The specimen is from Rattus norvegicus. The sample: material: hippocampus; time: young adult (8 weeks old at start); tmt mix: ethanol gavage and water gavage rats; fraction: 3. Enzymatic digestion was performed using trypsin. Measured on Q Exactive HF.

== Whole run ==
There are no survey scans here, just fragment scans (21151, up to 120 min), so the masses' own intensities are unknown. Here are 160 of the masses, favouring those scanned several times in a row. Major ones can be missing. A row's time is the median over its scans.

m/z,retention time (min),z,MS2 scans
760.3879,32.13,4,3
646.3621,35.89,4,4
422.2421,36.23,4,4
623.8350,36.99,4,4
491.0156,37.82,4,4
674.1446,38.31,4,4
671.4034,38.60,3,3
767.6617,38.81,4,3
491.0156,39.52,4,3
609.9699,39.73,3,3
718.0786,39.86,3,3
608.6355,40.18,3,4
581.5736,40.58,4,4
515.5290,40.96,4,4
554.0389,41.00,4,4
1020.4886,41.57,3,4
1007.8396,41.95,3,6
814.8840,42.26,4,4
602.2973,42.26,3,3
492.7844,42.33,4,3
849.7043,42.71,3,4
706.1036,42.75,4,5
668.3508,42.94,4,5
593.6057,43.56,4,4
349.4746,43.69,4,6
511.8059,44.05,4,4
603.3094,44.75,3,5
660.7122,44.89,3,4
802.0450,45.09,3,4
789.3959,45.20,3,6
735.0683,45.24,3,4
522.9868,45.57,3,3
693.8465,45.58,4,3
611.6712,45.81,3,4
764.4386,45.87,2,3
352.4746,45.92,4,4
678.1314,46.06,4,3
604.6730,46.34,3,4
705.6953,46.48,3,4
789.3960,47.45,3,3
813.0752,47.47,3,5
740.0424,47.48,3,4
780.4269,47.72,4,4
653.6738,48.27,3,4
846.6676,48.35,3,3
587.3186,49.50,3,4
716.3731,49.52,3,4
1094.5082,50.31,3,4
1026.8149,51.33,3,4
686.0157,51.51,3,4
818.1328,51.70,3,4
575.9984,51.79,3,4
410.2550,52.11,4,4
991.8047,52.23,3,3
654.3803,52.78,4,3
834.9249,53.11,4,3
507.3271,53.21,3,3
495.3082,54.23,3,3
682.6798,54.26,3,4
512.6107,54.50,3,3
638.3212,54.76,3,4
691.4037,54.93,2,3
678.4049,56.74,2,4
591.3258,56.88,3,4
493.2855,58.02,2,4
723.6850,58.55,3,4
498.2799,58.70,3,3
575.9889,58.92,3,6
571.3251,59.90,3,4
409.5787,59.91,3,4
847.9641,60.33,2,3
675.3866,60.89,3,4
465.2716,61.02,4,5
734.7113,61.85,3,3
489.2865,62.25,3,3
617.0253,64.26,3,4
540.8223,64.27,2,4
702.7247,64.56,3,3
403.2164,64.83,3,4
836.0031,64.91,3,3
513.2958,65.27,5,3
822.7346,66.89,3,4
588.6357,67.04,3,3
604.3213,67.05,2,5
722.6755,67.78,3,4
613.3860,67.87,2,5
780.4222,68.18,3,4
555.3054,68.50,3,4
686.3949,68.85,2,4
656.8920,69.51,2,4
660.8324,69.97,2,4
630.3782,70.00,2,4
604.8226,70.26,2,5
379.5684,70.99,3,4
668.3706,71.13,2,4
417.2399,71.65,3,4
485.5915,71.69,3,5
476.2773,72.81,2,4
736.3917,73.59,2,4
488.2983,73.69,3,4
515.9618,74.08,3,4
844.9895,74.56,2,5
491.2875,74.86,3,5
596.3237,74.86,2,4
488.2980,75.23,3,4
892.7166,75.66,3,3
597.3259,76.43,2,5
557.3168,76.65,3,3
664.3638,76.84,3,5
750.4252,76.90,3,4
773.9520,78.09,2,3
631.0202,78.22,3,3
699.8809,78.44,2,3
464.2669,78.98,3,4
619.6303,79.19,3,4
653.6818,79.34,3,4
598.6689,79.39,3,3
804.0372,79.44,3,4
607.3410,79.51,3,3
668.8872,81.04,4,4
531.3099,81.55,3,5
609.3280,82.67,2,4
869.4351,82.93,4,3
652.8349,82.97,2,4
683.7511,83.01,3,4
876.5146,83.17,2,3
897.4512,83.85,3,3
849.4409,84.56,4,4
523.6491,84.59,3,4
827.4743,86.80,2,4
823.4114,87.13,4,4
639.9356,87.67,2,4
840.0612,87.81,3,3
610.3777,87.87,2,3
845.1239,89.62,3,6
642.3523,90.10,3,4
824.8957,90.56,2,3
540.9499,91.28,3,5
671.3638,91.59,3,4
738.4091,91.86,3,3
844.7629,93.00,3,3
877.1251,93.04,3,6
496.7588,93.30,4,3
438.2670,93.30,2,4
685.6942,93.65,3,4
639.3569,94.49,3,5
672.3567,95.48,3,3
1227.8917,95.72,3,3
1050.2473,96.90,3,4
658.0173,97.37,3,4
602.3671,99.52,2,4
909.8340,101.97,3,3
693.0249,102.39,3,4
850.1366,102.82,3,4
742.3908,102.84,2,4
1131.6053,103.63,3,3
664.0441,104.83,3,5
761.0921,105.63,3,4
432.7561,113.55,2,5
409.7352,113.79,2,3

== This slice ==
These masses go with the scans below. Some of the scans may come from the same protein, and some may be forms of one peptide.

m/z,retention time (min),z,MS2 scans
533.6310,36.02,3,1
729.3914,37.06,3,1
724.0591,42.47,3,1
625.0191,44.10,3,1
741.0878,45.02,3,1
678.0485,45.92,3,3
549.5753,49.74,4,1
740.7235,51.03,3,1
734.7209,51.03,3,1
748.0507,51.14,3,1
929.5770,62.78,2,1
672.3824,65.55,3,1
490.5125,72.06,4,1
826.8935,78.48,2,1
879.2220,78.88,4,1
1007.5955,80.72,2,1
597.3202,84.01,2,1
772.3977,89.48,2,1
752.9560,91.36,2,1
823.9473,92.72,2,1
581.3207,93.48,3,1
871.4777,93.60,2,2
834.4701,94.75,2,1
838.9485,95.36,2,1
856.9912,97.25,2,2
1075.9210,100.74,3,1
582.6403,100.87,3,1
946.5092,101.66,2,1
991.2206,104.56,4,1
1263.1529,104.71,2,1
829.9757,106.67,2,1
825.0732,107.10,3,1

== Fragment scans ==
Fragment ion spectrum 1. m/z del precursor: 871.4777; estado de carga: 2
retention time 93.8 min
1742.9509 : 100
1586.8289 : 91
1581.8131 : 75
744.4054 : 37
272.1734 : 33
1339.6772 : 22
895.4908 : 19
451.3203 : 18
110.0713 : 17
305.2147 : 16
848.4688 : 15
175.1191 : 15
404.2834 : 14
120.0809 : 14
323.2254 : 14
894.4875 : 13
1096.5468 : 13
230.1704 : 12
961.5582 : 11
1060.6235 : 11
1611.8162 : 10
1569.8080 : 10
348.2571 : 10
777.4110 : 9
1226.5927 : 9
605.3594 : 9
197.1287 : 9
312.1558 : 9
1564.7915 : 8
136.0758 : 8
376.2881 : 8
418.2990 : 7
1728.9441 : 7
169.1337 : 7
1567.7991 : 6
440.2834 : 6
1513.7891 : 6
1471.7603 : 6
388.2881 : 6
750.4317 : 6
Fragment ions:
175.12 → y1+
894.49 → y7+
1096.55 → y9+
404.28 → b1+
848.47 → b5+
961.56 → b6+
1060.62 → b7+
376.29 → a1+
136.08 → imm(Y)
305.21 → intact tag
Candidate peptides:
- [TMTpro]-VLESDLVMNVYR | 99%

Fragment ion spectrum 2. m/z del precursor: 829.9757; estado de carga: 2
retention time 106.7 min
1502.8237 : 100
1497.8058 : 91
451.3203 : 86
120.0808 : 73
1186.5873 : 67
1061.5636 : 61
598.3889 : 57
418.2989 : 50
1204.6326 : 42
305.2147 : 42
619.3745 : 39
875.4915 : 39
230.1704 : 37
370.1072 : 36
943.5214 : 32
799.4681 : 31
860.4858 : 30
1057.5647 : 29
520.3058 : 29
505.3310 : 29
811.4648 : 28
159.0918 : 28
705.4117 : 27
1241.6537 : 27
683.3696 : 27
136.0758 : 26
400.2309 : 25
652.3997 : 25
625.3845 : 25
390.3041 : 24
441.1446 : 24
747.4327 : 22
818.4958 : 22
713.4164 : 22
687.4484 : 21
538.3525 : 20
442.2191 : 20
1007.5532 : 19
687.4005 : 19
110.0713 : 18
Fragment ions:
451.32 → y1+
598.39 → y2+
713.42 → y3+
860.49 → y4+
1007.55 → y5+
1241.65 → y7+
418.30 → b1+
505.33 → b2+
652.40 → b3+
799.47 → b4+
1061.56 → b6+
390.30 → a1+
120.08 → imm(F)
305.21 → intact tag
Candidate peptides:
- [TMTpro]-LSFFFDFK[TMTpro] | 99%

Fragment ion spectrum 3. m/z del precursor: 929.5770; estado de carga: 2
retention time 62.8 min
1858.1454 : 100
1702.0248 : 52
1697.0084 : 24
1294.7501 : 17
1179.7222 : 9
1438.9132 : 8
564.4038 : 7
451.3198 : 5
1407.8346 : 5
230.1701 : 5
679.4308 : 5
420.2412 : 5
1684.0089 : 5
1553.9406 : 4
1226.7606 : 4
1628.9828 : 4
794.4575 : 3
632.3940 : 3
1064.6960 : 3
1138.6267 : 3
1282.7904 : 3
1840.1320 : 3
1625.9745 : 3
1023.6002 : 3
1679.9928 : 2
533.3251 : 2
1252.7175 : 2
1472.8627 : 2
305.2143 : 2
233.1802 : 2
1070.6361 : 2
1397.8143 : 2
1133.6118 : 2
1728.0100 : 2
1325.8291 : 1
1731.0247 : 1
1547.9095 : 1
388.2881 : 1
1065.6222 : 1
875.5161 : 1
Fragment ions:
451.32 → y1+
564.40 → y2+
679.43 → y3+
794.46 → y4+
1226.76 → y5+
1325.83 → y6+
1438.91 → y7+
420.24 → b1+
533.33 → b2+
632.39 → b3+
1064.70 → b4+
1179.72 → b5+
1294.75 → b6+
1407.83 → b7+
1858.15 → precursor+
305.21 → intact tag
Candidate peptides:
- [TMTpro]-DLVK[TMTpro]DDIK[TMTpro] | 99%

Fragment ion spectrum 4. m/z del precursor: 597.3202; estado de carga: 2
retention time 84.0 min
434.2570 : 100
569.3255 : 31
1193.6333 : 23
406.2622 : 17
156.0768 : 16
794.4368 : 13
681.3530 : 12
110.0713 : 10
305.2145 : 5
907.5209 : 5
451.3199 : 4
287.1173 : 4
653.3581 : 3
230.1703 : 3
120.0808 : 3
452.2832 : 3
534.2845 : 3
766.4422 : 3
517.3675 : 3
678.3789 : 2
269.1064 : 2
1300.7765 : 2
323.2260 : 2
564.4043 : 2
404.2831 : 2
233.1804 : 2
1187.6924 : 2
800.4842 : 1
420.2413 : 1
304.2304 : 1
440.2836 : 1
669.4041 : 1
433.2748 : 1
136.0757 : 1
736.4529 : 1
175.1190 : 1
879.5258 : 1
Fragment ions:
156.08 → y1+
287.12 → y2+
420.24 → b1+
534.28 → b3+
681.35 → b4+
794.44 → b5+
907.52 → b6+
269.11 → y2-H2O+
653.36 → a4+
766.44 → a5+
879.53 → a6+
1193.63 → precursor+
110.07 → imm(H)
120.08 → imm(F)
305.21 → intact tag
Candidate peptides:
- [TMTpro]-DGGFLLMH | 99%

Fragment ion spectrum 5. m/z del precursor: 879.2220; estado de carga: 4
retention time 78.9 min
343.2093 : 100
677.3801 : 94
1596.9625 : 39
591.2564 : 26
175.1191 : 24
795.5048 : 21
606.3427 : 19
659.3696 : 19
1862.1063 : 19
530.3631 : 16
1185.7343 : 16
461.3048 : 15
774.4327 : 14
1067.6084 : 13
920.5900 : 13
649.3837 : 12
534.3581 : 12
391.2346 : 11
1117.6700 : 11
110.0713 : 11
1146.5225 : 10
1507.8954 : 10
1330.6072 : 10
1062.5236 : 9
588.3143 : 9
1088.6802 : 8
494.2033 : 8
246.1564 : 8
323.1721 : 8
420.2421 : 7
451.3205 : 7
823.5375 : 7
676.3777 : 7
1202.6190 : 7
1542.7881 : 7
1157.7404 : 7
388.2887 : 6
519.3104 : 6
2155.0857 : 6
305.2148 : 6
Fragment ions:
175.12 → y1+
246.16 → y2+
343.21 → y3+
494.20 → y4+
591.26 → y5+
1146.52 → y10+
1330.61 → y12+
420.24 → b1+
519.31 → b2+
606.34 → b3+
677.38 → b4+
774.43 → b5+
1067.61 → b8+
1596.96 → b10+
1862.11 → b13+
659.37 → b4-H2O+
649.38 → a4+
323.17 → int. PPQ
391.23 → int. PPPV
530.36 → int. PK[TMTpro]
588.31 → int. PPAPPQ
795.50 → int. PK[TMTpro]PPA
823.54 → int. PPVPK[TMTpro]
920.59 → int. PPPVPK[TMTpro]
305.21 → intact tag
Candidate peptides:
- [TMTpro]-DVSAPPPVPK[TMTpro]PPAPPQPSPQTQTPC[Trioxidation]PAR | 90%

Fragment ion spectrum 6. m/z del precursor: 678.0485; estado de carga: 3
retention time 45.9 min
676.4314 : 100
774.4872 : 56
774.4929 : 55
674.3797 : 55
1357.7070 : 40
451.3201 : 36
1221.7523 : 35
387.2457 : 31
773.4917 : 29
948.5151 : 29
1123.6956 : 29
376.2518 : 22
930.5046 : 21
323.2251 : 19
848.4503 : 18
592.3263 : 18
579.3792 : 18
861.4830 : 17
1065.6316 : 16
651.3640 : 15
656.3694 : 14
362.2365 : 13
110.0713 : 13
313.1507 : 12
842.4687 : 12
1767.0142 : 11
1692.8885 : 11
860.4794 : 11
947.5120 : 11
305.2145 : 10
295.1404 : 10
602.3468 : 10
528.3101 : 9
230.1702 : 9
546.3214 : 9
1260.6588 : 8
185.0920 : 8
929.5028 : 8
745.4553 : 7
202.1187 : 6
Fragment ions:
451.32 → y1+
579.38 → y2+
676.43 → y3+
773.49 → y4+
387.25 → y4++
362.24 → b1+
546.32 → b3+
674.38 → b4+
860.48 → b6+
947.51 → b7+
528.31 → b3-H2O+
656.37 → b4-H2O+
842.47 → b6-H2O+
929.50 → b7-H2O+
185.09 → int. PS
295.14 → int. PSQ-H2O
313.15 → int. PSQ
305.21 → intact tag
Candidate peptides:
- [TMTpro]-GPSQVSSPSQPPQK[TMTpro] | 99%

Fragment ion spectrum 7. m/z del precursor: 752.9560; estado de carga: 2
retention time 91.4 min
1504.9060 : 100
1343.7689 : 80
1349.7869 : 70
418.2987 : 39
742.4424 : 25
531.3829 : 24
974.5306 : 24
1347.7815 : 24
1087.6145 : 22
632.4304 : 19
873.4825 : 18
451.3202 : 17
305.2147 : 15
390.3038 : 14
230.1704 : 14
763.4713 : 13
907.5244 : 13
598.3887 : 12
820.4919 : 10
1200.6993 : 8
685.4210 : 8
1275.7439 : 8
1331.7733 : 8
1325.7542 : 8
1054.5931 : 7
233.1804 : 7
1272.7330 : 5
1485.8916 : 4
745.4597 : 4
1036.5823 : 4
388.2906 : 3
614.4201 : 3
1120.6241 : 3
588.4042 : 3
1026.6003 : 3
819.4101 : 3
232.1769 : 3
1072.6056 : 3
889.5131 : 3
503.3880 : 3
Fragment ions:
451.32 → y1+
598.39 → y2+
685.42 → y3+
742.44 → y4+
873.48 → y5+
974.53 → y6+
1087.61 → y7+
418.30 → b1+
531.38 → b2+
632.43 → b3+
763.47 → b4+
820.49 → b5+
907.52 → b6+
1054.59 → b7+
614.42 → b3-H2O+
745.46 → b4-H2O+
889.51 → b6-H2O+
1036.58 → b7-H2O+
390.30 → a1+
503.39 → a2+
1026.60 → a7+
1504.91 → precursor+
305.21 → intact tag
Candidate peptides:
- [TMTpro]-LLTMGSFK[TMTpro] | 99%

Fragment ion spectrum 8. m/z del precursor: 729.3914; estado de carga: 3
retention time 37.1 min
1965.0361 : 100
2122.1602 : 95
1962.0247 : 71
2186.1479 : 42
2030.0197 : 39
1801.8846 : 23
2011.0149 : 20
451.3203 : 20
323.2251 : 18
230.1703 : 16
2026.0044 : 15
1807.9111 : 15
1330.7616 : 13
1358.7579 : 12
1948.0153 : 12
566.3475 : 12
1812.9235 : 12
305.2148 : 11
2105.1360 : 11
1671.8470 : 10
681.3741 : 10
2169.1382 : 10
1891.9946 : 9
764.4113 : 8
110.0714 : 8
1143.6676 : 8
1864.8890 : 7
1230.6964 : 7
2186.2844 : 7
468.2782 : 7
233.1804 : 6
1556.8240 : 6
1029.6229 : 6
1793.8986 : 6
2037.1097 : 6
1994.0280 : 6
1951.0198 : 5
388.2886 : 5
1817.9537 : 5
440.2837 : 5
Fragment ions:
451.32 → y1+
566.35 → y2+
681.37 → y3+
468.28 → b1+
1029.62 → b3+
1143.67 → b4+
1230.70 → b5+
1358.76 → b6+
764.41 → y4-CH4SO+
1556.82 → b8-CH4SO+
1671.85 → b9-CH4SO+
440.28 → a1+
1330.76 → a6+
2186.15 → precursor+
305.21 → intact tag
Candidate peptides:
- [TMTpro]-YK[TMTpro]ENSQM[Oxidation]DDK[TMTpro] | 90%

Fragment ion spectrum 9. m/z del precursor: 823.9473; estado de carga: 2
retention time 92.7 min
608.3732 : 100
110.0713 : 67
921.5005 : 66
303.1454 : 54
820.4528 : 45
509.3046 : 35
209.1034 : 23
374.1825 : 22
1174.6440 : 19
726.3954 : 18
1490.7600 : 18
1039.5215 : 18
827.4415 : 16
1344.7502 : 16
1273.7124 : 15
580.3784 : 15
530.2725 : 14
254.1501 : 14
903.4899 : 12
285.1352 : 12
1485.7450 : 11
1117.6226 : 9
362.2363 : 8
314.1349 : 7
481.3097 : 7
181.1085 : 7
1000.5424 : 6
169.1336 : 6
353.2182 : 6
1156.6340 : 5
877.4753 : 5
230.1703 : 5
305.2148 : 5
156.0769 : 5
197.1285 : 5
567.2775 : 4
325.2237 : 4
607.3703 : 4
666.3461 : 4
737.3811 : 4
Fragment ions:
303.15 → y2+
374.18 → y3+
530.27 → y5+
726.40 → y7+
827.44 → y8+
1039.52 → y10+
362.24 → b1+
509.30 → b2+
608.37 → b3+
820.45 → b5+
921.50 → b6+
1117.62 → b8+
1174.64 → b9+
1273.71 → b10+
1344.75 → b11+
285.14 → y2-H2O+
903.49 → b6-H2O+
1000.54 → b7-H2O+
1156.63 → b9-H2O+
481.31 → a2+
580.38 → a3+
169.13 → int. VP-CO
181.11 → int. AH-CO
197.13 → int. VP
209.10 → int. AH
254.15 → int. PVG
314.13 → int. PDT
353.22 → int. PVGV
567.28 → int. PDTPVG
110.07 → imm(H)
305.21 → intact tag
Candidate peptides:
- [TMTpro]-GFVPDTPVGVAHF | 99%

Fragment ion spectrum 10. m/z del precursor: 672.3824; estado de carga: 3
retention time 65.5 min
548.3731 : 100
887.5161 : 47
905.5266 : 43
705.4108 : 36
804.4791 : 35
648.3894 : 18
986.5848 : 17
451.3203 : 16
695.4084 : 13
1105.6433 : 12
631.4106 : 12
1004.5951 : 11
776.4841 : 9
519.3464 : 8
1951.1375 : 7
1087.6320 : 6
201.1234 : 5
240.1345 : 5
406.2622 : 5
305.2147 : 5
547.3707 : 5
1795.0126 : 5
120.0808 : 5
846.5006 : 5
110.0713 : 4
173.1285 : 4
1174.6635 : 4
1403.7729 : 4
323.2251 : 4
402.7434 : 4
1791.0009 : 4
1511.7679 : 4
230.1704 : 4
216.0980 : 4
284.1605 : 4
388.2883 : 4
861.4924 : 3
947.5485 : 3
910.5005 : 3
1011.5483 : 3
Fragment ions:
451.32 → y1+
548.37 → y2+
695.41 → y3+
910.50 → y5+
1011.55 → y6+
406.26 → b1+
519.35 → b2+
648.39 → b3+
705.41 → b4+
804.48 → b5+
905.53 → b6+
1004.60 → b7+
1105.64 → b8+
631.41 → y3-CH4SO+
846.50 → y5-CH4SO+
947.55 → y6-CH4SO+
887.52 → b6-H2O+
986.58 → b7-H2O+
1087.63 → b8-H2O+
1174.66 → b9-H2O+
1403.77 → b11-CH4SO+
776.48 → a5+
173.13 → int. VT-CO
201.12 → int. VT
216.10 → int. SQ
305.21 → intact tag
Candidate peptides:
- [TMTpro]-TIEGVTVTSQM[Oxidation]PK[TMTpro] | 99%

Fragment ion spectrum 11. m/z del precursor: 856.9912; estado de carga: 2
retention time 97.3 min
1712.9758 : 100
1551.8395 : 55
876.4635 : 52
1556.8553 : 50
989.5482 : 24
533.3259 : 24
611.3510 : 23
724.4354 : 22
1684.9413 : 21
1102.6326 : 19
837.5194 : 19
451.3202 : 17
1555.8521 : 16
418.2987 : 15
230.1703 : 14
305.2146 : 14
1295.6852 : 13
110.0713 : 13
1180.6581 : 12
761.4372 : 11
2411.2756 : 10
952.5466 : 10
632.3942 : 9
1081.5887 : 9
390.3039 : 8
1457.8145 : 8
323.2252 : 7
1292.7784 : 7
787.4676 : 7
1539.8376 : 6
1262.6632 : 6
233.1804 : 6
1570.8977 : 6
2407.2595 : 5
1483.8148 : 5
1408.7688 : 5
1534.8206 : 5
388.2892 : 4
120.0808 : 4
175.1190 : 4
Fragment ions:
451.32 → y1+
611.35 → y2+
724.44 → y3+
837.52 → y4+
952.55 → y5+
1081.59 → y6+
1180.66 → y7+
1295.69 → y8+
418.30 → b1+
533.33 → b2+
632.39 → b3+
761.44 → b4+
876.46 → b5+
989.55 → b6+
1102.63 → b7+
1262.66 → b8+
390.30 → a1+
1712.98 → precursor+
305.21 → intact tag
Candidate peptides:
- [TMTpro]-IDVEDILC[Carbamidomethyl]K[TMTpro] | 99%

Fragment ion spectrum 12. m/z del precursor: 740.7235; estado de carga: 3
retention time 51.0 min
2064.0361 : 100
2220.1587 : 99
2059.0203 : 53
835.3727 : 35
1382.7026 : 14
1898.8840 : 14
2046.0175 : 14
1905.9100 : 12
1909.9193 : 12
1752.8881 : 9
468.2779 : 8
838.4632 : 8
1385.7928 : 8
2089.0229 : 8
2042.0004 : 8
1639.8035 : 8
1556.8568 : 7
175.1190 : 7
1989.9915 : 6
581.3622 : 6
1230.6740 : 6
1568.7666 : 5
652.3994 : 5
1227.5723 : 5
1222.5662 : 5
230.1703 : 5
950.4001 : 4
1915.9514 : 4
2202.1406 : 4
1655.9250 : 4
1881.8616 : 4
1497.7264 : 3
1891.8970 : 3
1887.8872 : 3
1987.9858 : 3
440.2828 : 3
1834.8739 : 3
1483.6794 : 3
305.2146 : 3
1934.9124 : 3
Fragment ions:
175.12 → y1+
835.37 → y7+
950.40 → y8+
1382.70 → y9+
1497.73 → y10+
1568.77 → y11+
1639.80 → y12+
1752.89 → y13+
468.28 → b1+
581.36 → b2+
652.40 → b3+
838.46 → b5+
1385.79 → b7+
1556.86 → b9+
1655.93 → b10+
440.28 → a1+
2220.16 → precursor+
305.21 → intact tag
Candidate peptides:
- [TMTpro]-YLAADK[TMTpro]DGNVTC[Carbamidomethyl]ER | 99%

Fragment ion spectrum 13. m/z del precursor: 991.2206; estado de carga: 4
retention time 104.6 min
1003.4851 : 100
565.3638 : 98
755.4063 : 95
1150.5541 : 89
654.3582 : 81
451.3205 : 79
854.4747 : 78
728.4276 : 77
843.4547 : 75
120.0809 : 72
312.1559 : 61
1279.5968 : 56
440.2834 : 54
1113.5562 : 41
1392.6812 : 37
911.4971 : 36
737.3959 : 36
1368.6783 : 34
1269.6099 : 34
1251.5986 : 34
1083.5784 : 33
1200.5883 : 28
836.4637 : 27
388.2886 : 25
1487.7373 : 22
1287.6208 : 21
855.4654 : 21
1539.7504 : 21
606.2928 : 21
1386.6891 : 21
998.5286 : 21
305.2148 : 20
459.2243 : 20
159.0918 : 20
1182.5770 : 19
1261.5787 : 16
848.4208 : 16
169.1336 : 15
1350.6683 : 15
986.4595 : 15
Fragment ions:
451.32 → y1+
565.36 → y2+
728.43 → y3+
843.45 → y4+
1003.49 → y5+
1150.55 → y6+
1279.60 → y7+
1392.68 → y8+
1539.75 → y9+
654.36 → b2+
755.41 → b3+
854.47 → b4+
911.50 → b5+
998.53 → b6+
1113.56 → b7+
1200.59 → b8+
1287.62 → b9+
1386.69 → b10+
1487.74 → b11+
986.46 → y5-NH3+
1261.58 → y7-H2O+
737.40 → b3-H2O+
836.46 → b4-H2O+
1182.58 → b8-H2O+
1269.61 → b9-H2O+
1368.68 → b10-H2O+
440.28 → a1+
312.16 → int. PVD
459.22 → int. PVDF
606.29 → int. PVDFF
120.08 → imm(F)
159.09 → imm(W)
305.21 → intact tag
Candidate peptides:
- [TMTpro]-YWTVGSDSSVTSSSDTPVDFFLEFC[Carbamidomethyl]DYNK[TMTpro] | 99%

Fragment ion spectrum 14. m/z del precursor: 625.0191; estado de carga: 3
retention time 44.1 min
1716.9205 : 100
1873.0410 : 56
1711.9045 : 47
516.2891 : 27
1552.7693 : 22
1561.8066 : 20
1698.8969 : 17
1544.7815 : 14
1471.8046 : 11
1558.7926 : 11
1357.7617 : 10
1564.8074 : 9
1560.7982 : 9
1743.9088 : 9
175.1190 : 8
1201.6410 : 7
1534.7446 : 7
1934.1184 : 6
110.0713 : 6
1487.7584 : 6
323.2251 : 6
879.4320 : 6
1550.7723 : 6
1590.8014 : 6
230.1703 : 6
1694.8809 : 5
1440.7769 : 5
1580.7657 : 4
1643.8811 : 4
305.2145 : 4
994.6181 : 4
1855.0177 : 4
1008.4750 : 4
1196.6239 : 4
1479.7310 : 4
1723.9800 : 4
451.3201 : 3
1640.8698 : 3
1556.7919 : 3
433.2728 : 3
Fragment ions:
175.12 → y1+
516.29 → y4+
879.43 → y7+
1008.48 → y8+
1440.78 → y9+
433.27 → b1+
994.62 → b3+
1357.76 → b6+
1471.80 → b7+
1873.04 → precursor+
305.21 → intact tag
Candidate peptides:
- [TMTpro]-QK[TMTpro]EFTDNINR | 99%

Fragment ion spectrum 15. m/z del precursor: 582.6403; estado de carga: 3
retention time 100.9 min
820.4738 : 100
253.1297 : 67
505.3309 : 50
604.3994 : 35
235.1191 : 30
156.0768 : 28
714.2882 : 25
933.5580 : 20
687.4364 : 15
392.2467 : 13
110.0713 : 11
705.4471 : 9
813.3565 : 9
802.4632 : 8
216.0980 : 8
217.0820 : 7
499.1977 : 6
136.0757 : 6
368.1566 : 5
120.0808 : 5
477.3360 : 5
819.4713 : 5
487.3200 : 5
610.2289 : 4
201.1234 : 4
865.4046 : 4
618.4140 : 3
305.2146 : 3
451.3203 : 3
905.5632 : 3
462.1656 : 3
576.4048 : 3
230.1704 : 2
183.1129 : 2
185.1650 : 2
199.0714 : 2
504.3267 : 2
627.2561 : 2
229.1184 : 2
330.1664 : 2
Fragment ions:
156.08 → y1+
253.13 → y2+
368.16 → y3+
499.20 → y4+
627.26 → y5+
714.29 → y6+
813.36 → y7+
392.25 → b1+
505.33 → b2+
604.40 → b3+
705.45 → b4+
820.47 → b5+
933.56 → b6+
235.12 → y2-H2O+
610.23 → y5-NH3+
487.32 → b2-H2O+
687.44 → b4-H2O+
802.46 → b5-H2O+
477.34 → a2+
576.40 → a3+
905.56 → a6+
183.11 → int. VT-H2O
199.07 → int. TD-H2O
201.12 → int. VT
216.10 → int. SQ
217.08 → int. TD
229.12 → int. DL
330.17 → int. TDL
462.17 → int. SQMD
110.07 → imm(H)
305.21 → intact tag
Candidate peptides:
- [TMTpro]-SIVTDLVSQMDPH | 99%

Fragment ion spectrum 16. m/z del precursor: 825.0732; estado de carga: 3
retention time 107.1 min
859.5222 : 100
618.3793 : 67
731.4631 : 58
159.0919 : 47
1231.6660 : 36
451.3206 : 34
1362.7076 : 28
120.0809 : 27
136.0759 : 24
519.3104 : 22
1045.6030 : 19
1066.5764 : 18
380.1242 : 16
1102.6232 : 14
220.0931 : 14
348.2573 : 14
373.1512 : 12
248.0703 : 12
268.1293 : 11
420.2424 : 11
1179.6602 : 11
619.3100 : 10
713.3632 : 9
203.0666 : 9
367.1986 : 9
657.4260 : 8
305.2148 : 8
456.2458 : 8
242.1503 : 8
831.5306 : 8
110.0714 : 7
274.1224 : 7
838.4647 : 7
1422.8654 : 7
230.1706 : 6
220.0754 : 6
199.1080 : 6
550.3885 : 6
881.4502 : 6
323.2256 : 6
Fragment ions:
220.09 → y2+
380.12 → y3+
420.24 → b1+
519.31 → b2+
618.38 → b3+
731.46 → b4+
859.52 → b5+
1045.60 → b6+
1102.62 → b7+
1231.67 → b8+
1362.71 → b9+
203.07 → y2-NH3+
831.53 → a5+
199.11 → int. PT
220.08 → int. C[Carbamidomethyl]S-CO
242.15 → int. LQ
248.07 → int. C[Carbamidomethyl]S
274.12 → int. IC[Carbamidomethyl]
373.15 → int. WGE
456.25 → int. PTSVA
619.31 → int. PTSVAY
136.08 → imm(Y)
159.09 → imm(W)
305.21 → intact tag
Candidate peptides:
- [TMTpro]-DVVLQWGEMPTSVAYIC[Carbamidomethyl]SN | 99%

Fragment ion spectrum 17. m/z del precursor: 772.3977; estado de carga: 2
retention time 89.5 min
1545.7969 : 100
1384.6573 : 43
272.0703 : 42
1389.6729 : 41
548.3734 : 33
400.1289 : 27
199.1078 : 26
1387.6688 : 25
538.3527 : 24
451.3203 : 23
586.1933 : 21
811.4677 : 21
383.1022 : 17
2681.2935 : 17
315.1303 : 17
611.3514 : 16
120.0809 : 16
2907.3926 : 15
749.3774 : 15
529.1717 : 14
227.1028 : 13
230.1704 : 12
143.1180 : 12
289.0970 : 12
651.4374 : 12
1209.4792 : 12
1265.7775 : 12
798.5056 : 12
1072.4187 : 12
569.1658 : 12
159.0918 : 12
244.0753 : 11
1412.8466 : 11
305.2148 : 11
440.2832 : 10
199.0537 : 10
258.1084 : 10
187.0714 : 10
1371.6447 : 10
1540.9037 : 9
Fragment ions: -
Candidate peptides: not identified

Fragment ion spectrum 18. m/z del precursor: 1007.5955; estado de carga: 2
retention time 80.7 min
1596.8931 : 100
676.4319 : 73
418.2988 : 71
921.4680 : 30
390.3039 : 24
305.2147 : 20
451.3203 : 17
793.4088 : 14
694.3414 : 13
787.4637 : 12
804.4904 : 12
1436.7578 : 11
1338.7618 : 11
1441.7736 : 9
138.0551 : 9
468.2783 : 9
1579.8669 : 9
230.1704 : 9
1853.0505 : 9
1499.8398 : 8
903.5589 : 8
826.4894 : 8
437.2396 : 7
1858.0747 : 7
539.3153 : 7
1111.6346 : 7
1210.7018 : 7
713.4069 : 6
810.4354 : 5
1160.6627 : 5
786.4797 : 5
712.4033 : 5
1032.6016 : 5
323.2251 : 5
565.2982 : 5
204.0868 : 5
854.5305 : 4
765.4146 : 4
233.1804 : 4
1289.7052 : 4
Fragment ions:
451.32 → y1+
676.43 → y3+
804.49 → y4+
903.56 → y5+
1032.60 → y6+
1160.66 → y7+
1289.71 → y8+
1499.84 → y10+
1596.89 → y11+
418.30 → b1+
854.53 → b5+
1111.63 → b7+
1210.70 → b8+
1338.76 → b9+
786.48 → y4-H2O+
787.46 → y4-NH3+
1579.87 → y11-NH3+
390.30 → a1+
437.24 → int. PPLE
565.30 → int. PPLEQ
694.34 → int. PPLEQE
305.21 → intact tag
Candidate peptides:
- [TMTpro]-LPPLEQEVQPQK[TMTpro] | 99%

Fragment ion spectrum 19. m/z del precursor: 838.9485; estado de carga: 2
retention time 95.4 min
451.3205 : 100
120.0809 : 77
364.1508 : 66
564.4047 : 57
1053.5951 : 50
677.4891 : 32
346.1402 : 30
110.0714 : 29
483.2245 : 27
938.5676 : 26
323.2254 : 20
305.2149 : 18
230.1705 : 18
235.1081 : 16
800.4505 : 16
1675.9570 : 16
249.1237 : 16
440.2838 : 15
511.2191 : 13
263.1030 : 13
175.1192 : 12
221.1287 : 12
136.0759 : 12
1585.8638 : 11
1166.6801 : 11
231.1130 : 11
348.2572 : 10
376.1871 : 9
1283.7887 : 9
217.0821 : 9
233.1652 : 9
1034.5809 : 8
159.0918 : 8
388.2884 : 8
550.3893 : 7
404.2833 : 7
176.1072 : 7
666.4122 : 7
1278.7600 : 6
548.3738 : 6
Fragment ions:
451.32 → y1+
564.40 → y2+
677.49 → y3+
938.57 → y5+
1053.60 → y6+
1166.68 → y7+
249.12 → b2+
364.15 → b3+
511.22 → b4+
231.11 → b2-H2O+
346.14 → b3-H2O+
221.13 → a2+
483.22 → a4+
217.08 → int. TD
235.11 → int. DF-CO
263.10 → int. DF
376.19 → int. DFI
120.08 → imm(F)
305.21 → intact tag
Candidate peptides:
- FTDFIDTC[Carbamidomethyl]LIK[TMTpro] | 99%

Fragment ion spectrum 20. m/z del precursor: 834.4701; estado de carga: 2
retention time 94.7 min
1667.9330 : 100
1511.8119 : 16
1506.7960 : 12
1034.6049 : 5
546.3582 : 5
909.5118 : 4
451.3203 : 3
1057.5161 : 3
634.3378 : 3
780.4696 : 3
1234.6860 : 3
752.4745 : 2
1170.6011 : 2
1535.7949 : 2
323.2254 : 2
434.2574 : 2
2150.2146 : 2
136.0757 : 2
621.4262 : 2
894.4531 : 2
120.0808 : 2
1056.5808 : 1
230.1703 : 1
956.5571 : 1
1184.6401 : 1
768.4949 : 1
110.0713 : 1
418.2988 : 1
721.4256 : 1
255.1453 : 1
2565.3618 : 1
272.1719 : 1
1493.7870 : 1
Fragment ions:
272.17 → y2+
1034.60 → y8+
1234.69 → y10+
434.26 → b1+
634.34 → b3+
894.45 → b5+
1057.52 → b6+
1170.60 → b7+
255.15 → y2-NH3+
1667.93 → precursor+
136.08 → imm(Y)
Candidate peptides:
- [TMTpro]-EAEPYYLLLPR | 90%

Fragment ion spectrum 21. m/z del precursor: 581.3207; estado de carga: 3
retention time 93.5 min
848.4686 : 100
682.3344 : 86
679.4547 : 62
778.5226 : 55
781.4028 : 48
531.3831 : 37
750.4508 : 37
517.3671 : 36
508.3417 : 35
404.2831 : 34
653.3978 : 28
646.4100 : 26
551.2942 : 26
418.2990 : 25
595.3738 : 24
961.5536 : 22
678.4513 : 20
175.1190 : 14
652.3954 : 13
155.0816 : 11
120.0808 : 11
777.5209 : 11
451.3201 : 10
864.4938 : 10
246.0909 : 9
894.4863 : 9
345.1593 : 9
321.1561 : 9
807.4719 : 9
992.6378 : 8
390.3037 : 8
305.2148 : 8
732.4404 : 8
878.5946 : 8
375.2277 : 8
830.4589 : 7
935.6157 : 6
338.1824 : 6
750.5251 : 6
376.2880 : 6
The same neutral mass as scan 1, at another charge and at about the same time. The peaks in common include scan 1's b1+, b5+, b6+, y1+ and y7+.
Fragment ions:
175.12 → y1+
338.18 → y2+
551.29 → y4+
682.33 → y5+
781.40 → y6+
894.49 → y7+
404.28 → b1+
517.37 → b2+
646.41 → b3+
848.47 → b5+
961.55 → b6+
321.16 → y2-NH3+
830.46 → b5-H2O+
376.29 → a1+
246.09 → int. MN
345.16 → int. VMN
305.21 → intact tag
Candidate peptides:
- [TMTpro]-VLESDLVMNVYR | 99%

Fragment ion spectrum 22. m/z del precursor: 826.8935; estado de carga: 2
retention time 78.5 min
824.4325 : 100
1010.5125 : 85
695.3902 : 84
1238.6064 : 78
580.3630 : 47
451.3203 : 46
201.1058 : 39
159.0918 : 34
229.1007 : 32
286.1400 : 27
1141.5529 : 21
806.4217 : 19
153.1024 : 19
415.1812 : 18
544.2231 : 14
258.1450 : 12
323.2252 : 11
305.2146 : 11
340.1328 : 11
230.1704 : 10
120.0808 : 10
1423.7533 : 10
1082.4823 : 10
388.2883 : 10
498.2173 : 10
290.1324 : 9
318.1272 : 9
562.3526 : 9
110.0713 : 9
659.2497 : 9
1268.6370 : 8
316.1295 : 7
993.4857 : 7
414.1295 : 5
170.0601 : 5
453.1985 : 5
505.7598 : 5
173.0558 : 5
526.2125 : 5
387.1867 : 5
Fragment ions:
451.32 → y1+
580.36 → y2+
695.39 → y3+
824.43 → y4+
1010.51 → y5+
505.76 → y5++
1141.55 → y6+
1238.61 → y7+
173.06 → b2+
286.14 → b3+
415.18 → b4+
562.35 → y2-H2O+
806.42 → y4-H2O+
993.49 → y5-NH3+
258.15 → a3+
387.19 → a4+
201.11 → int. PM-CO
229.10 → int. PM
290.13 → int. MW-CO
316.13 → int. WE
318.13 → int. MW
544.22 → int. EPMW
659.25 → int. PMWED
159.09 → imm(W)
305.21 → intact tag
Candidate peptides:
- DGIEPMWEDEK[TMTpro] | 99%

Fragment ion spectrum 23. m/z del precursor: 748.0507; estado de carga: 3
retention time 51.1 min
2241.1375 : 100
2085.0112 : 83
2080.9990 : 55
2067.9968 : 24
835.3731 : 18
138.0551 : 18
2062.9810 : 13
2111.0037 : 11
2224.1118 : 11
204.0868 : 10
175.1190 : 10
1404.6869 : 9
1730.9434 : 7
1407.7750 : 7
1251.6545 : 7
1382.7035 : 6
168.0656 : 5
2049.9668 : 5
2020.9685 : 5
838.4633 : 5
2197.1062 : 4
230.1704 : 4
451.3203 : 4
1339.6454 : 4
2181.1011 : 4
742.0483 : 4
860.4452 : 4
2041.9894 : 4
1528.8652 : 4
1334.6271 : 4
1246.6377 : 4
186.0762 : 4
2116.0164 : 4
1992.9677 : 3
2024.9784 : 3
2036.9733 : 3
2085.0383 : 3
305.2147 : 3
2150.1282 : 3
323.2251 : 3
Fragment ions:
175.12 → y1+
835.37 → y7+
1382.70 → y9+
860.45 → b5+
1407.78 → b7+
742.05 → precursor-H2O+++
305.21 → intact tag
Candidate peptides:
- [TMTpro]-YLAADK[TMTpro]DGNVTC[Carbamidomethyl]ER with a sodium ion in place of a proton (+21.982 Da); the site is not settled | 40%

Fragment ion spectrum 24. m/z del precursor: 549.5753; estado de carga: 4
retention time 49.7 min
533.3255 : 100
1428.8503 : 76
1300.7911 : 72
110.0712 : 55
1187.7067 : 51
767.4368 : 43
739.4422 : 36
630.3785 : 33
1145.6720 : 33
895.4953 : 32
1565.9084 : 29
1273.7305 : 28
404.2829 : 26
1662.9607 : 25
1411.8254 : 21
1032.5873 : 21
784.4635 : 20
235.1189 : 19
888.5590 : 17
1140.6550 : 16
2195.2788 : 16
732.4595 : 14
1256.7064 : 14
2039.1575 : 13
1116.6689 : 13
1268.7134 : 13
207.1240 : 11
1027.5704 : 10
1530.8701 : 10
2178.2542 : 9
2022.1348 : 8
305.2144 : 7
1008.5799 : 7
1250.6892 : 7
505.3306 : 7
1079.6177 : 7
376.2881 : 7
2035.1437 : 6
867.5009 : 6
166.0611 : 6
Fragment ions:
732.46 → y4+
888.56 → y5+
1116.67 → y7+
1187.71 → y8+
1300.79 → y9+
1428.85 → y10+
1565.91 → y11+
1662.96 → y12+
404.28 → b1+
533.33 → b2+
630.38 → b3+
767.44 → b4+
895.50 → b5+
1008.58 → b6+
1079.62 → b7+
1411.83 → y10-NH3+
376.29 → a1+
505.33 → a2+
739.44 → a4+
867.50 → a5+
2195.28 → precursor+
207.12 → int. PH-CO
235.12 → int. PH
110.07 → imm(H)
305.21 → intact tag
Candidate peptides:
- [TMTpro]-VEPHQLAIDRPSPK[TMTpro] | 99%

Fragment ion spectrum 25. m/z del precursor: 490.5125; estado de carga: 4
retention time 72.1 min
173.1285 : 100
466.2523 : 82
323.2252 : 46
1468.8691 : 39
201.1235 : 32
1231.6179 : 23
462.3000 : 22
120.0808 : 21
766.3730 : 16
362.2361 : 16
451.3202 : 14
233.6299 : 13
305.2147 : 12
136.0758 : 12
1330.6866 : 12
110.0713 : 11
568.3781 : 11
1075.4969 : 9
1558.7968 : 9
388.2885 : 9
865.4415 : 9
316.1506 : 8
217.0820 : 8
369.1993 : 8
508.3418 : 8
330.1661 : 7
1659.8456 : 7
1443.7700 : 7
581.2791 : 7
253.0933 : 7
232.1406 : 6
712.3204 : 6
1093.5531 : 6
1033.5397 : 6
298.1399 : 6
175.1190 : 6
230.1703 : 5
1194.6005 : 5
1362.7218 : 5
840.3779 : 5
Compared with scan 15, this peptide measures about 213.12 Da heavier. Shifted by that mass: scan 15's y1+ to 369.20 (y3+ here), y2+ to 466.25 (y4+ here), y3+ to 581.28 (y5+ here), y4+ to 712.32 (y6+ here), y5+ to 840.38 (y7+ here).
Fragment ions:
175.12 → y1+
232.14 → y2+
369.20 → y3+
466.25 → y4+
233.63 → y4++
581.28 → y5+
712.32 → y6+
840.38 → y7+
298.14 → int. VTD-H2O
316.15 → int. VTD
330.17 → int. TDL
110.07 → imm(H)
305.21 → intact tag
Candidate peptides:
- [TMTpro]-SIVTDLVSQMDPHGR | 99%

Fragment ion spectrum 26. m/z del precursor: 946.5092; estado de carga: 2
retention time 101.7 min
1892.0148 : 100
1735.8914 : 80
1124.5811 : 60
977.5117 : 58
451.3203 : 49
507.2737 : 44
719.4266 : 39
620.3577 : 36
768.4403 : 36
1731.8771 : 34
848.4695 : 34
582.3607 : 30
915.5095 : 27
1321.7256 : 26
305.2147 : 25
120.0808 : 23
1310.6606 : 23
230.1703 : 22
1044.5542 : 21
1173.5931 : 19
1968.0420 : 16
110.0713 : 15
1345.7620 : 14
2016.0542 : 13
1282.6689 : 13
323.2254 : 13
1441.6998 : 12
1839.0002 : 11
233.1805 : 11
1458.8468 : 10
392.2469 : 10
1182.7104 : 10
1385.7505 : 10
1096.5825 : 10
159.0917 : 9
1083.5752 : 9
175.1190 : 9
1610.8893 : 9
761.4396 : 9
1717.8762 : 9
Fragment ions:
451.32 → y1+
582.36 → y2+
768.44 → y3+
915.51 → y4+
1044.55 → y5+
1173.59 → y6+
1385.75 → y8+
392.25 → b1+
507.27 → b2+
620.36 → b3+
719.43 → b4+
848.47 → b5+
977.51 → b6+
1124.58 → b7+
1310.66 → b8+
1441.70 → b9+
1096.58 → a7+
1282.67 → a8+
1892.01 → precursor+
120.08 → imm(F)
159.09 → imm(W)
305.21 → intact tag
Candidate peptides:
- [TMTpro]-SDLVEEFWMK[TMTpro] | 99%

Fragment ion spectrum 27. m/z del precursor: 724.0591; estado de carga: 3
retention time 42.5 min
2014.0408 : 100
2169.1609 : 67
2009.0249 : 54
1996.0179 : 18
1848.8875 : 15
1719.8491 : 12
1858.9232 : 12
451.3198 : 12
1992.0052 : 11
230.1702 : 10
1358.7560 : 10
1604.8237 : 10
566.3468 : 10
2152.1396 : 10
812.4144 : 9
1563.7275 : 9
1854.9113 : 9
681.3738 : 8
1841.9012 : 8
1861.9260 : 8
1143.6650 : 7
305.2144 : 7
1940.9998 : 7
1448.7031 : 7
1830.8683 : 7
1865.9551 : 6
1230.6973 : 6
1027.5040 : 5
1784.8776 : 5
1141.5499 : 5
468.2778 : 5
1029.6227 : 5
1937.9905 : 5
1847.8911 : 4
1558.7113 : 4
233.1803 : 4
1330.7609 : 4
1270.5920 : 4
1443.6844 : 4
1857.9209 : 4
Compared with scan 8, the neutral mass is about 16.00 Da lighter. Shared peaks include scan 8's b1+, b3+, b4+, b5+, b6+, y1+, y2+ and y3+.
Fragment ions:
451.32 → y1+
566.35 → y2+
681.37 → y3+
812.41 → y4+
1027.50 → y6+
1141.55 → y7+
1270.59 → y8+
468.28 → b1+
1029.62 → b3+
1143.67 → b4+
1230.70 → b5+
1358.76 → b6+
1604.82 → b8+
1719.85 → b9+
1330.76 → a6+
305.21 → intact tag
Candidate peptides:
- [TMTpro]-YK[TMTpro]ENSQMDDK[TMTpro] | 99%

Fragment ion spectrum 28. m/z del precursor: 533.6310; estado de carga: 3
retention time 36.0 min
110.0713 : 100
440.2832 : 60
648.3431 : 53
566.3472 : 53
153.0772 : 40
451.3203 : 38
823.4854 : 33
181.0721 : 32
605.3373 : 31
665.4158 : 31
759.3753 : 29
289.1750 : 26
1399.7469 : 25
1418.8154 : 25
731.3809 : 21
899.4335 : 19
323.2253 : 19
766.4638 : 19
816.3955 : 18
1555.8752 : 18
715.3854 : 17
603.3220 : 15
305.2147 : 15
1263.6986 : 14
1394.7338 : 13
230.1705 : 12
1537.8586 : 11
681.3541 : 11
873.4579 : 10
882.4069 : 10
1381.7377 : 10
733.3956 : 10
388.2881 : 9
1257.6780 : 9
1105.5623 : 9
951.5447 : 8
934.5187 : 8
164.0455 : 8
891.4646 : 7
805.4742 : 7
Fragment ions: -
Candidate peptides: no confident match

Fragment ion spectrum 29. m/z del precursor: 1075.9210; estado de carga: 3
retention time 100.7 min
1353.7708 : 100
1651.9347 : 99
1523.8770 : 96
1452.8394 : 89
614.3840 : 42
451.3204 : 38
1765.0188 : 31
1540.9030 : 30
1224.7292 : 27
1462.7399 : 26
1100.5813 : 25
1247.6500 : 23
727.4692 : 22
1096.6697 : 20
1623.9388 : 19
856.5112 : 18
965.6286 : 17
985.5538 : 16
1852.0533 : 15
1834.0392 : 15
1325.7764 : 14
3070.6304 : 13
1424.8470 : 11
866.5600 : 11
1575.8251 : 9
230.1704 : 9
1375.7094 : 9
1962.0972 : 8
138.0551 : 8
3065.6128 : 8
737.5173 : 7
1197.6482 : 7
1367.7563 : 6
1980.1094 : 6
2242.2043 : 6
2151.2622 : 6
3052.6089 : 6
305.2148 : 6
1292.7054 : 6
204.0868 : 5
Fragment ions: -
Candidate peptides: unknown

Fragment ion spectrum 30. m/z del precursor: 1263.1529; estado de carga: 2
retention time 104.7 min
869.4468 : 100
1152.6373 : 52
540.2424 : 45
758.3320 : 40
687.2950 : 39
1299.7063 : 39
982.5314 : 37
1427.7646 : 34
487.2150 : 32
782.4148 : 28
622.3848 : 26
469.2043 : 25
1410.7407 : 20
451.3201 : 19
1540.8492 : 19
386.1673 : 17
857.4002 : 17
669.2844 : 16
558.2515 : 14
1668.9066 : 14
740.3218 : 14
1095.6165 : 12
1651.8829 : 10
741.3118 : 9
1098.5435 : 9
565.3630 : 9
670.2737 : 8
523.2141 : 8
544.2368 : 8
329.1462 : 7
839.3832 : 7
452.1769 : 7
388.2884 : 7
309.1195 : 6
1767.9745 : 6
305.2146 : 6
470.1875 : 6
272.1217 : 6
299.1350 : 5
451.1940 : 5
Fragment ions:
451.32 → y1+
565.36 → y2+
622.38 → y3+
782.41 → y4+
869.45 → y5+
982.53 → y6+
1095.62 → y7+
1152.64 → y8+
1299.71 → y9+
1427.76 → y10+
1540.85 → y11+
1668.91 → y12+
1767.97 → y13+
329.15 → b3+
386.17 → b4+
487.22 → b5+
558.25 → b6+
687.30 → b7+
758.33 → b8+
857.40 → b9+
1098.54 → b11+
1410.74 → y10-NH3+
1651.88 → y12-NH3+
469.20 → b5-H2O+
470.19 → b5-NH3+
540.24 → b6-H2O+
669.28 → b7-H2O+
670.27 → b7-NH3+
740.32 → b8-H2O+
741.31 → b8-NH3+
839.38 → b9-H2O+
272.12 → int. AEA
305.21 → intact tag
Candidate peptides:
- [Acetyl]-TANGTAEAVQIQFGLISC[Carbamidomethyl]GNK[TMTpro] | 99%

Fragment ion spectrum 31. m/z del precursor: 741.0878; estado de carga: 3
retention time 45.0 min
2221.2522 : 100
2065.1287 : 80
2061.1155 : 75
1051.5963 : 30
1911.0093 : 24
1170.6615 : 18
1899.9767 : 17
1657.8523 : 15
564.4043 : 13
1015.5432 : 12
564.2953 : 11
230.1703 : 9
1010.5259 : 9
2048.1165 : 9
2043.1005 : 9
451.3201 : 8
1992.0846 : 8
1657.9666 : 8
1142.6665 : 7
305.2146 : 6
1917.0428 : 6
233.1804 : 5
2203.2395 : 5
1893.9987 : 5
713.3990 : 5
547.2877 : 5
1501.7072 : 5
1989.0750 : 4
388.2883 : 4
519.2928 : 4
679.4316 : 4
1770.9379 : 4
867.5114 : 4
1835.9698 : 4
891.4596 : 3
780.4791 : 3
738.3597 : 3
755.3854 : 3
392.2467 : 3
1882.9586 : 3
Fragment ions:
451.32 → y1+
564.40 → y2+
679.43 → y3+
780.48 → y4+
867.51 → y5+
1051.60 → y7+
1657.97 → y10+
392.25 → b1+
564.30 → b3+
738.36 → b5+
1170.66 → b6+
1657.85 → b11+
1770.94 → b12+
1142.67 → a6+
2221.25 → precursor+
305.21 → intact tag
Candidate peptides:
- [TMTpro]-SGN[Deamidated]SSK[TMTpro]PSSTDLK[TMTpro] | 98%

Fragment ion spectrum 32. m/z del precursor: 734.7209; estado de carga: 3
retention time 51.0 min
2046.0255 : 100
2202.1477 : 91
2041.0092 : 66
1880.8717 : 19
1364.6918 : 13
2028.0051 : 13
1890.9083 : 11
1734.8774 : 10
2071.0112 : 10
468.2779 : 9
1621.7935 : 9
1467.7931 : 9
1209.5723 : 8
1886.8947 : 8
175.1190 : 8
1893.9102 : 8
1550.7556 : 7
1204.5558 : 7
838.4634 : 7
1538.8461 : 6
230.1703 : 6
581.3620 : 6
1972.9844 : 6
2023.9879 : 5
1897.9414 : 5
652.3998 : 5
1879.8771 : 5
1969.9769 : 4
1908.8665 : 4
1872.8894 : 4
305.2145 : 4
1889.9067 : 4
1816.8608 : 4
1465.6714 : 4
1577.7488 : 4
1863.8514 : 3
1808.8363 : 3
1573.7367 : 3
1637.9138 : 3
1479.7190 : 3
Relative to scan 12, the neutral mass is about 18.01 Da lighter. Shared peaks include that scan's b1+, b2+, b3+, b5+ and y1+. Shifted by that mass: scan 12's b9+ to 1538.85, b10+ to 1637.91, y9+ to 1364.69, y10+ to 1479.72, y11+ to 1550.76.
Fragment ions:
175.12 → y1+
1364.69 → y9+
1479.72 → y10+
1550.76 → y11+
1621.79 → y12+
1734.88 → y13+
468.28 → b1+
581.36 → b2+
652.40 → b3+
838.46 → b5+
1538.85 → b9+
1637.91 → b10+
2202.15 → precursor+
305.21 → intact tag
Candidate peptides:
- [TMTpro]-YLAADK[TMTpro]D[Dehydrated]GNVTC[Carbamidomethyl]ER | 70%
- [TMTpro]-YLAADK[TMTpro]DGNVT[Dehydrated]C[Carbamidomethyl]ER | 10%
- [TMTpro]-YLAADK[TMTpro]DGNVTC[Carbamidomethyl]E[Dehydrated]R | 5%
Same sequence; the site is what is uncertain.

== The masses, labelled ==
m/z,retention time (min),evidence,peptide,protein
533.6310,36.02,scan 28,unassigned,-
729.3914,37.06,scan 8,[TMTpro]-YK[TMTpro]ENSQM[Oxidation]DDK[TMTpro],Vps35
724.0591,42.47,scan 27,[TMTpro]-YK[TMTpro]ENSQMDDK[TMTpro],Vps35
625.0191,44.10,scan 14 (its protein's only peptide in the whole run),[TMTpro]-QK[TMTpro]EFTDNINR,Hscb (rests on one peptide)
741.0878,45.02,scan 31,[TMTpro]-SGN[Deamidated]SSK[TMTpro]PSSTDLK[TMTpro],Rab13
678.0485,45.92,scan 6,[TMTpro]-GPSQVSSPSQPPQK[TMTpro],Mical3
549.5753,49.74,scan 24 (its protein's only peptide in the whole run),[TMTpro]-VEPHQLAIDRPSPK[TMTpro],Atat1 (rests on one peptide)
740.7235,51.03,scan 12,[TMTpro]-YLAADK[TMTpro]DGNVTC[Carbamidomethyl]ER,Fscn1
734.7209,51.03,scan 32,[TMTpro]-YLAADK[TMTpro]D[Dehydrated]GNVTC[Carbamidomethyl]ER (site uncertain),Fscn1
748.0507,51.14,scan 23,[TMTpro]-YLAADK[TMTpro]DGNVTC[Carbamidomethyl]ER + a sodium ion in place of a proton (+21.982 Da) (site open) (only a guess),"Fscn1, if the peptide is right"
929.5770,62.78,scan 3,[TMTpro]-DLVK[TMTpro]DDIK[TMTpro],Pdhx
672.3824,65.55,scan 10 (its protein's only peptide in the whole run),[TMTpro]-TIEGVTVTSQM[Oxidation]PK[TMTpro],Ap3m2 (rests on one peptide)
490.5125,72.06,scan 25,[TMTpro]-SIVTDLVSQMDPHGR,Opa1
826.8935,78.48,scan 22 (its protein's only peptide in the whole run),DGIEPMWEDEK[TMTpro],Eif4e (rests on one peptide)
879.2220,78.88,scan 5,[TMTpro]-DVSAPPPVPK[TMTpro]PPAPPQPSPQTQTPC[Trioxidation]PAR,Pdhx
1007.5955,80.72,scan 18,[TMTpro]-LPPLEQEVQPQK[TMTpro],Mical3
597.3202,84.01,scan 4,[TMTpro]-DGGFLLMH,Fasn
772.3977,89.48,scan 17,unassigned,-
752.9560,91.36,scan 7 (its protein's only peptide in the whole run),[TMTpro]-LLTMGSFK[TMTpro],Cacna2d3 (rests on one peptide)
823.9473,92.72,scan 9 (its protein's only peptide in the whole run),[TMTpro]-GFVPDTPVGVAHF,Iqsec1 (rests on one peptide)
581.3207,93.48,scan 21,[TMTpro]-VLESDLVMNVYR,Fasn
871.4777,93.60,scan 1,[TMTpro]-VLESDLVMNVYR,Fasn
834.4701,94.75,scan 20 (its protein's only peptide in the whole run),[TMTpro]-EAEPYYLLLPR,Atg5 (rests on one peptide)
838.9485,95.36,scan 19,FTDFIDTC[Carbamidomethyl]LIK[TMTpro],Mink1
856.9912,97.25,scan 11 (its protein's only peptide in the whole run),[TMTpro]-IDVEDILC[Carbamidomethyl]K[TMTpro],Tbc1d15 (rests on one peptide)
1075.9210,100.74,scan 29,unassigned,-
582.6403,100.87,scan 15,[TMTpro]-SIVTDLVSQMDPH,Opa1
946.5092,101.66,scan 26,[TMTpro]-SDLVEEFWMK[TMTpro],Mical3
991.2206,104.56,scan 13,[TMTpro]-YWTVGSDSSVTSSSDTPVDFFLEFC[Carbamidomethyl]DYNK[TMTpro],Fscn1
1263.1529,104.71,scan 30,[Acetyl]-TANGTAEAVQIQFGLISC[Carbamidomethyl]GNK[TMTpro],Fscn1
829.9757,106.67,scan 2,[TMTpro]-LSFFFDFK[TMTpro],Fasn
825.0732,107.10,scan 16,[TMTpro]-DVVLQWGEMPTSVAYIC[Carbamidomethyl]SN,Mink1

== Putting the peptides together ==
- Scans 1, 2, 4 and 21: 3 peptides of Fatty acid synthase (Fasn, P12785). These scans cover residues 144-151, 1333-1340 and 1489-1500 of its 2505 residues.
- Scans 3 and 5: 2 peptides of Dihydrolipoamide acetyltransferase component of pyruvate dehydrogenase complex (Pdhx, A0ABK0LDD1). These scans cover residues 178-205 and 352-359 of its 535 residues.
- Scans 6, 18 and 26: 3 peptides of F-actin monooxygenase (Mical3, A0A8I6A4K7). These scans cover residues 1349-1362, 1525-1534 and 1770-1781 of its 2200 residues.
- Scans 12, 13, 30 and 32: 3 peptides of Fascin (Fscn1, P85845). These scans cover residues 2-22, 69-82 and 432-460 of its 493 residues. Scan 23 may belong here too.
- Scans 15 and 25: 2 peptides of Dynamin-like GTPase OPA1, mitochondrial (Opa1, Q2TA68). These scans cover residues 446-460 of its 960 residues.
- Scans 16 and 19: 2 peptides of Misshapen-like kinase 1 (Mink1, F1LP90). These scans cover residues 262-272 and 1250-1268 of its 1336 residues.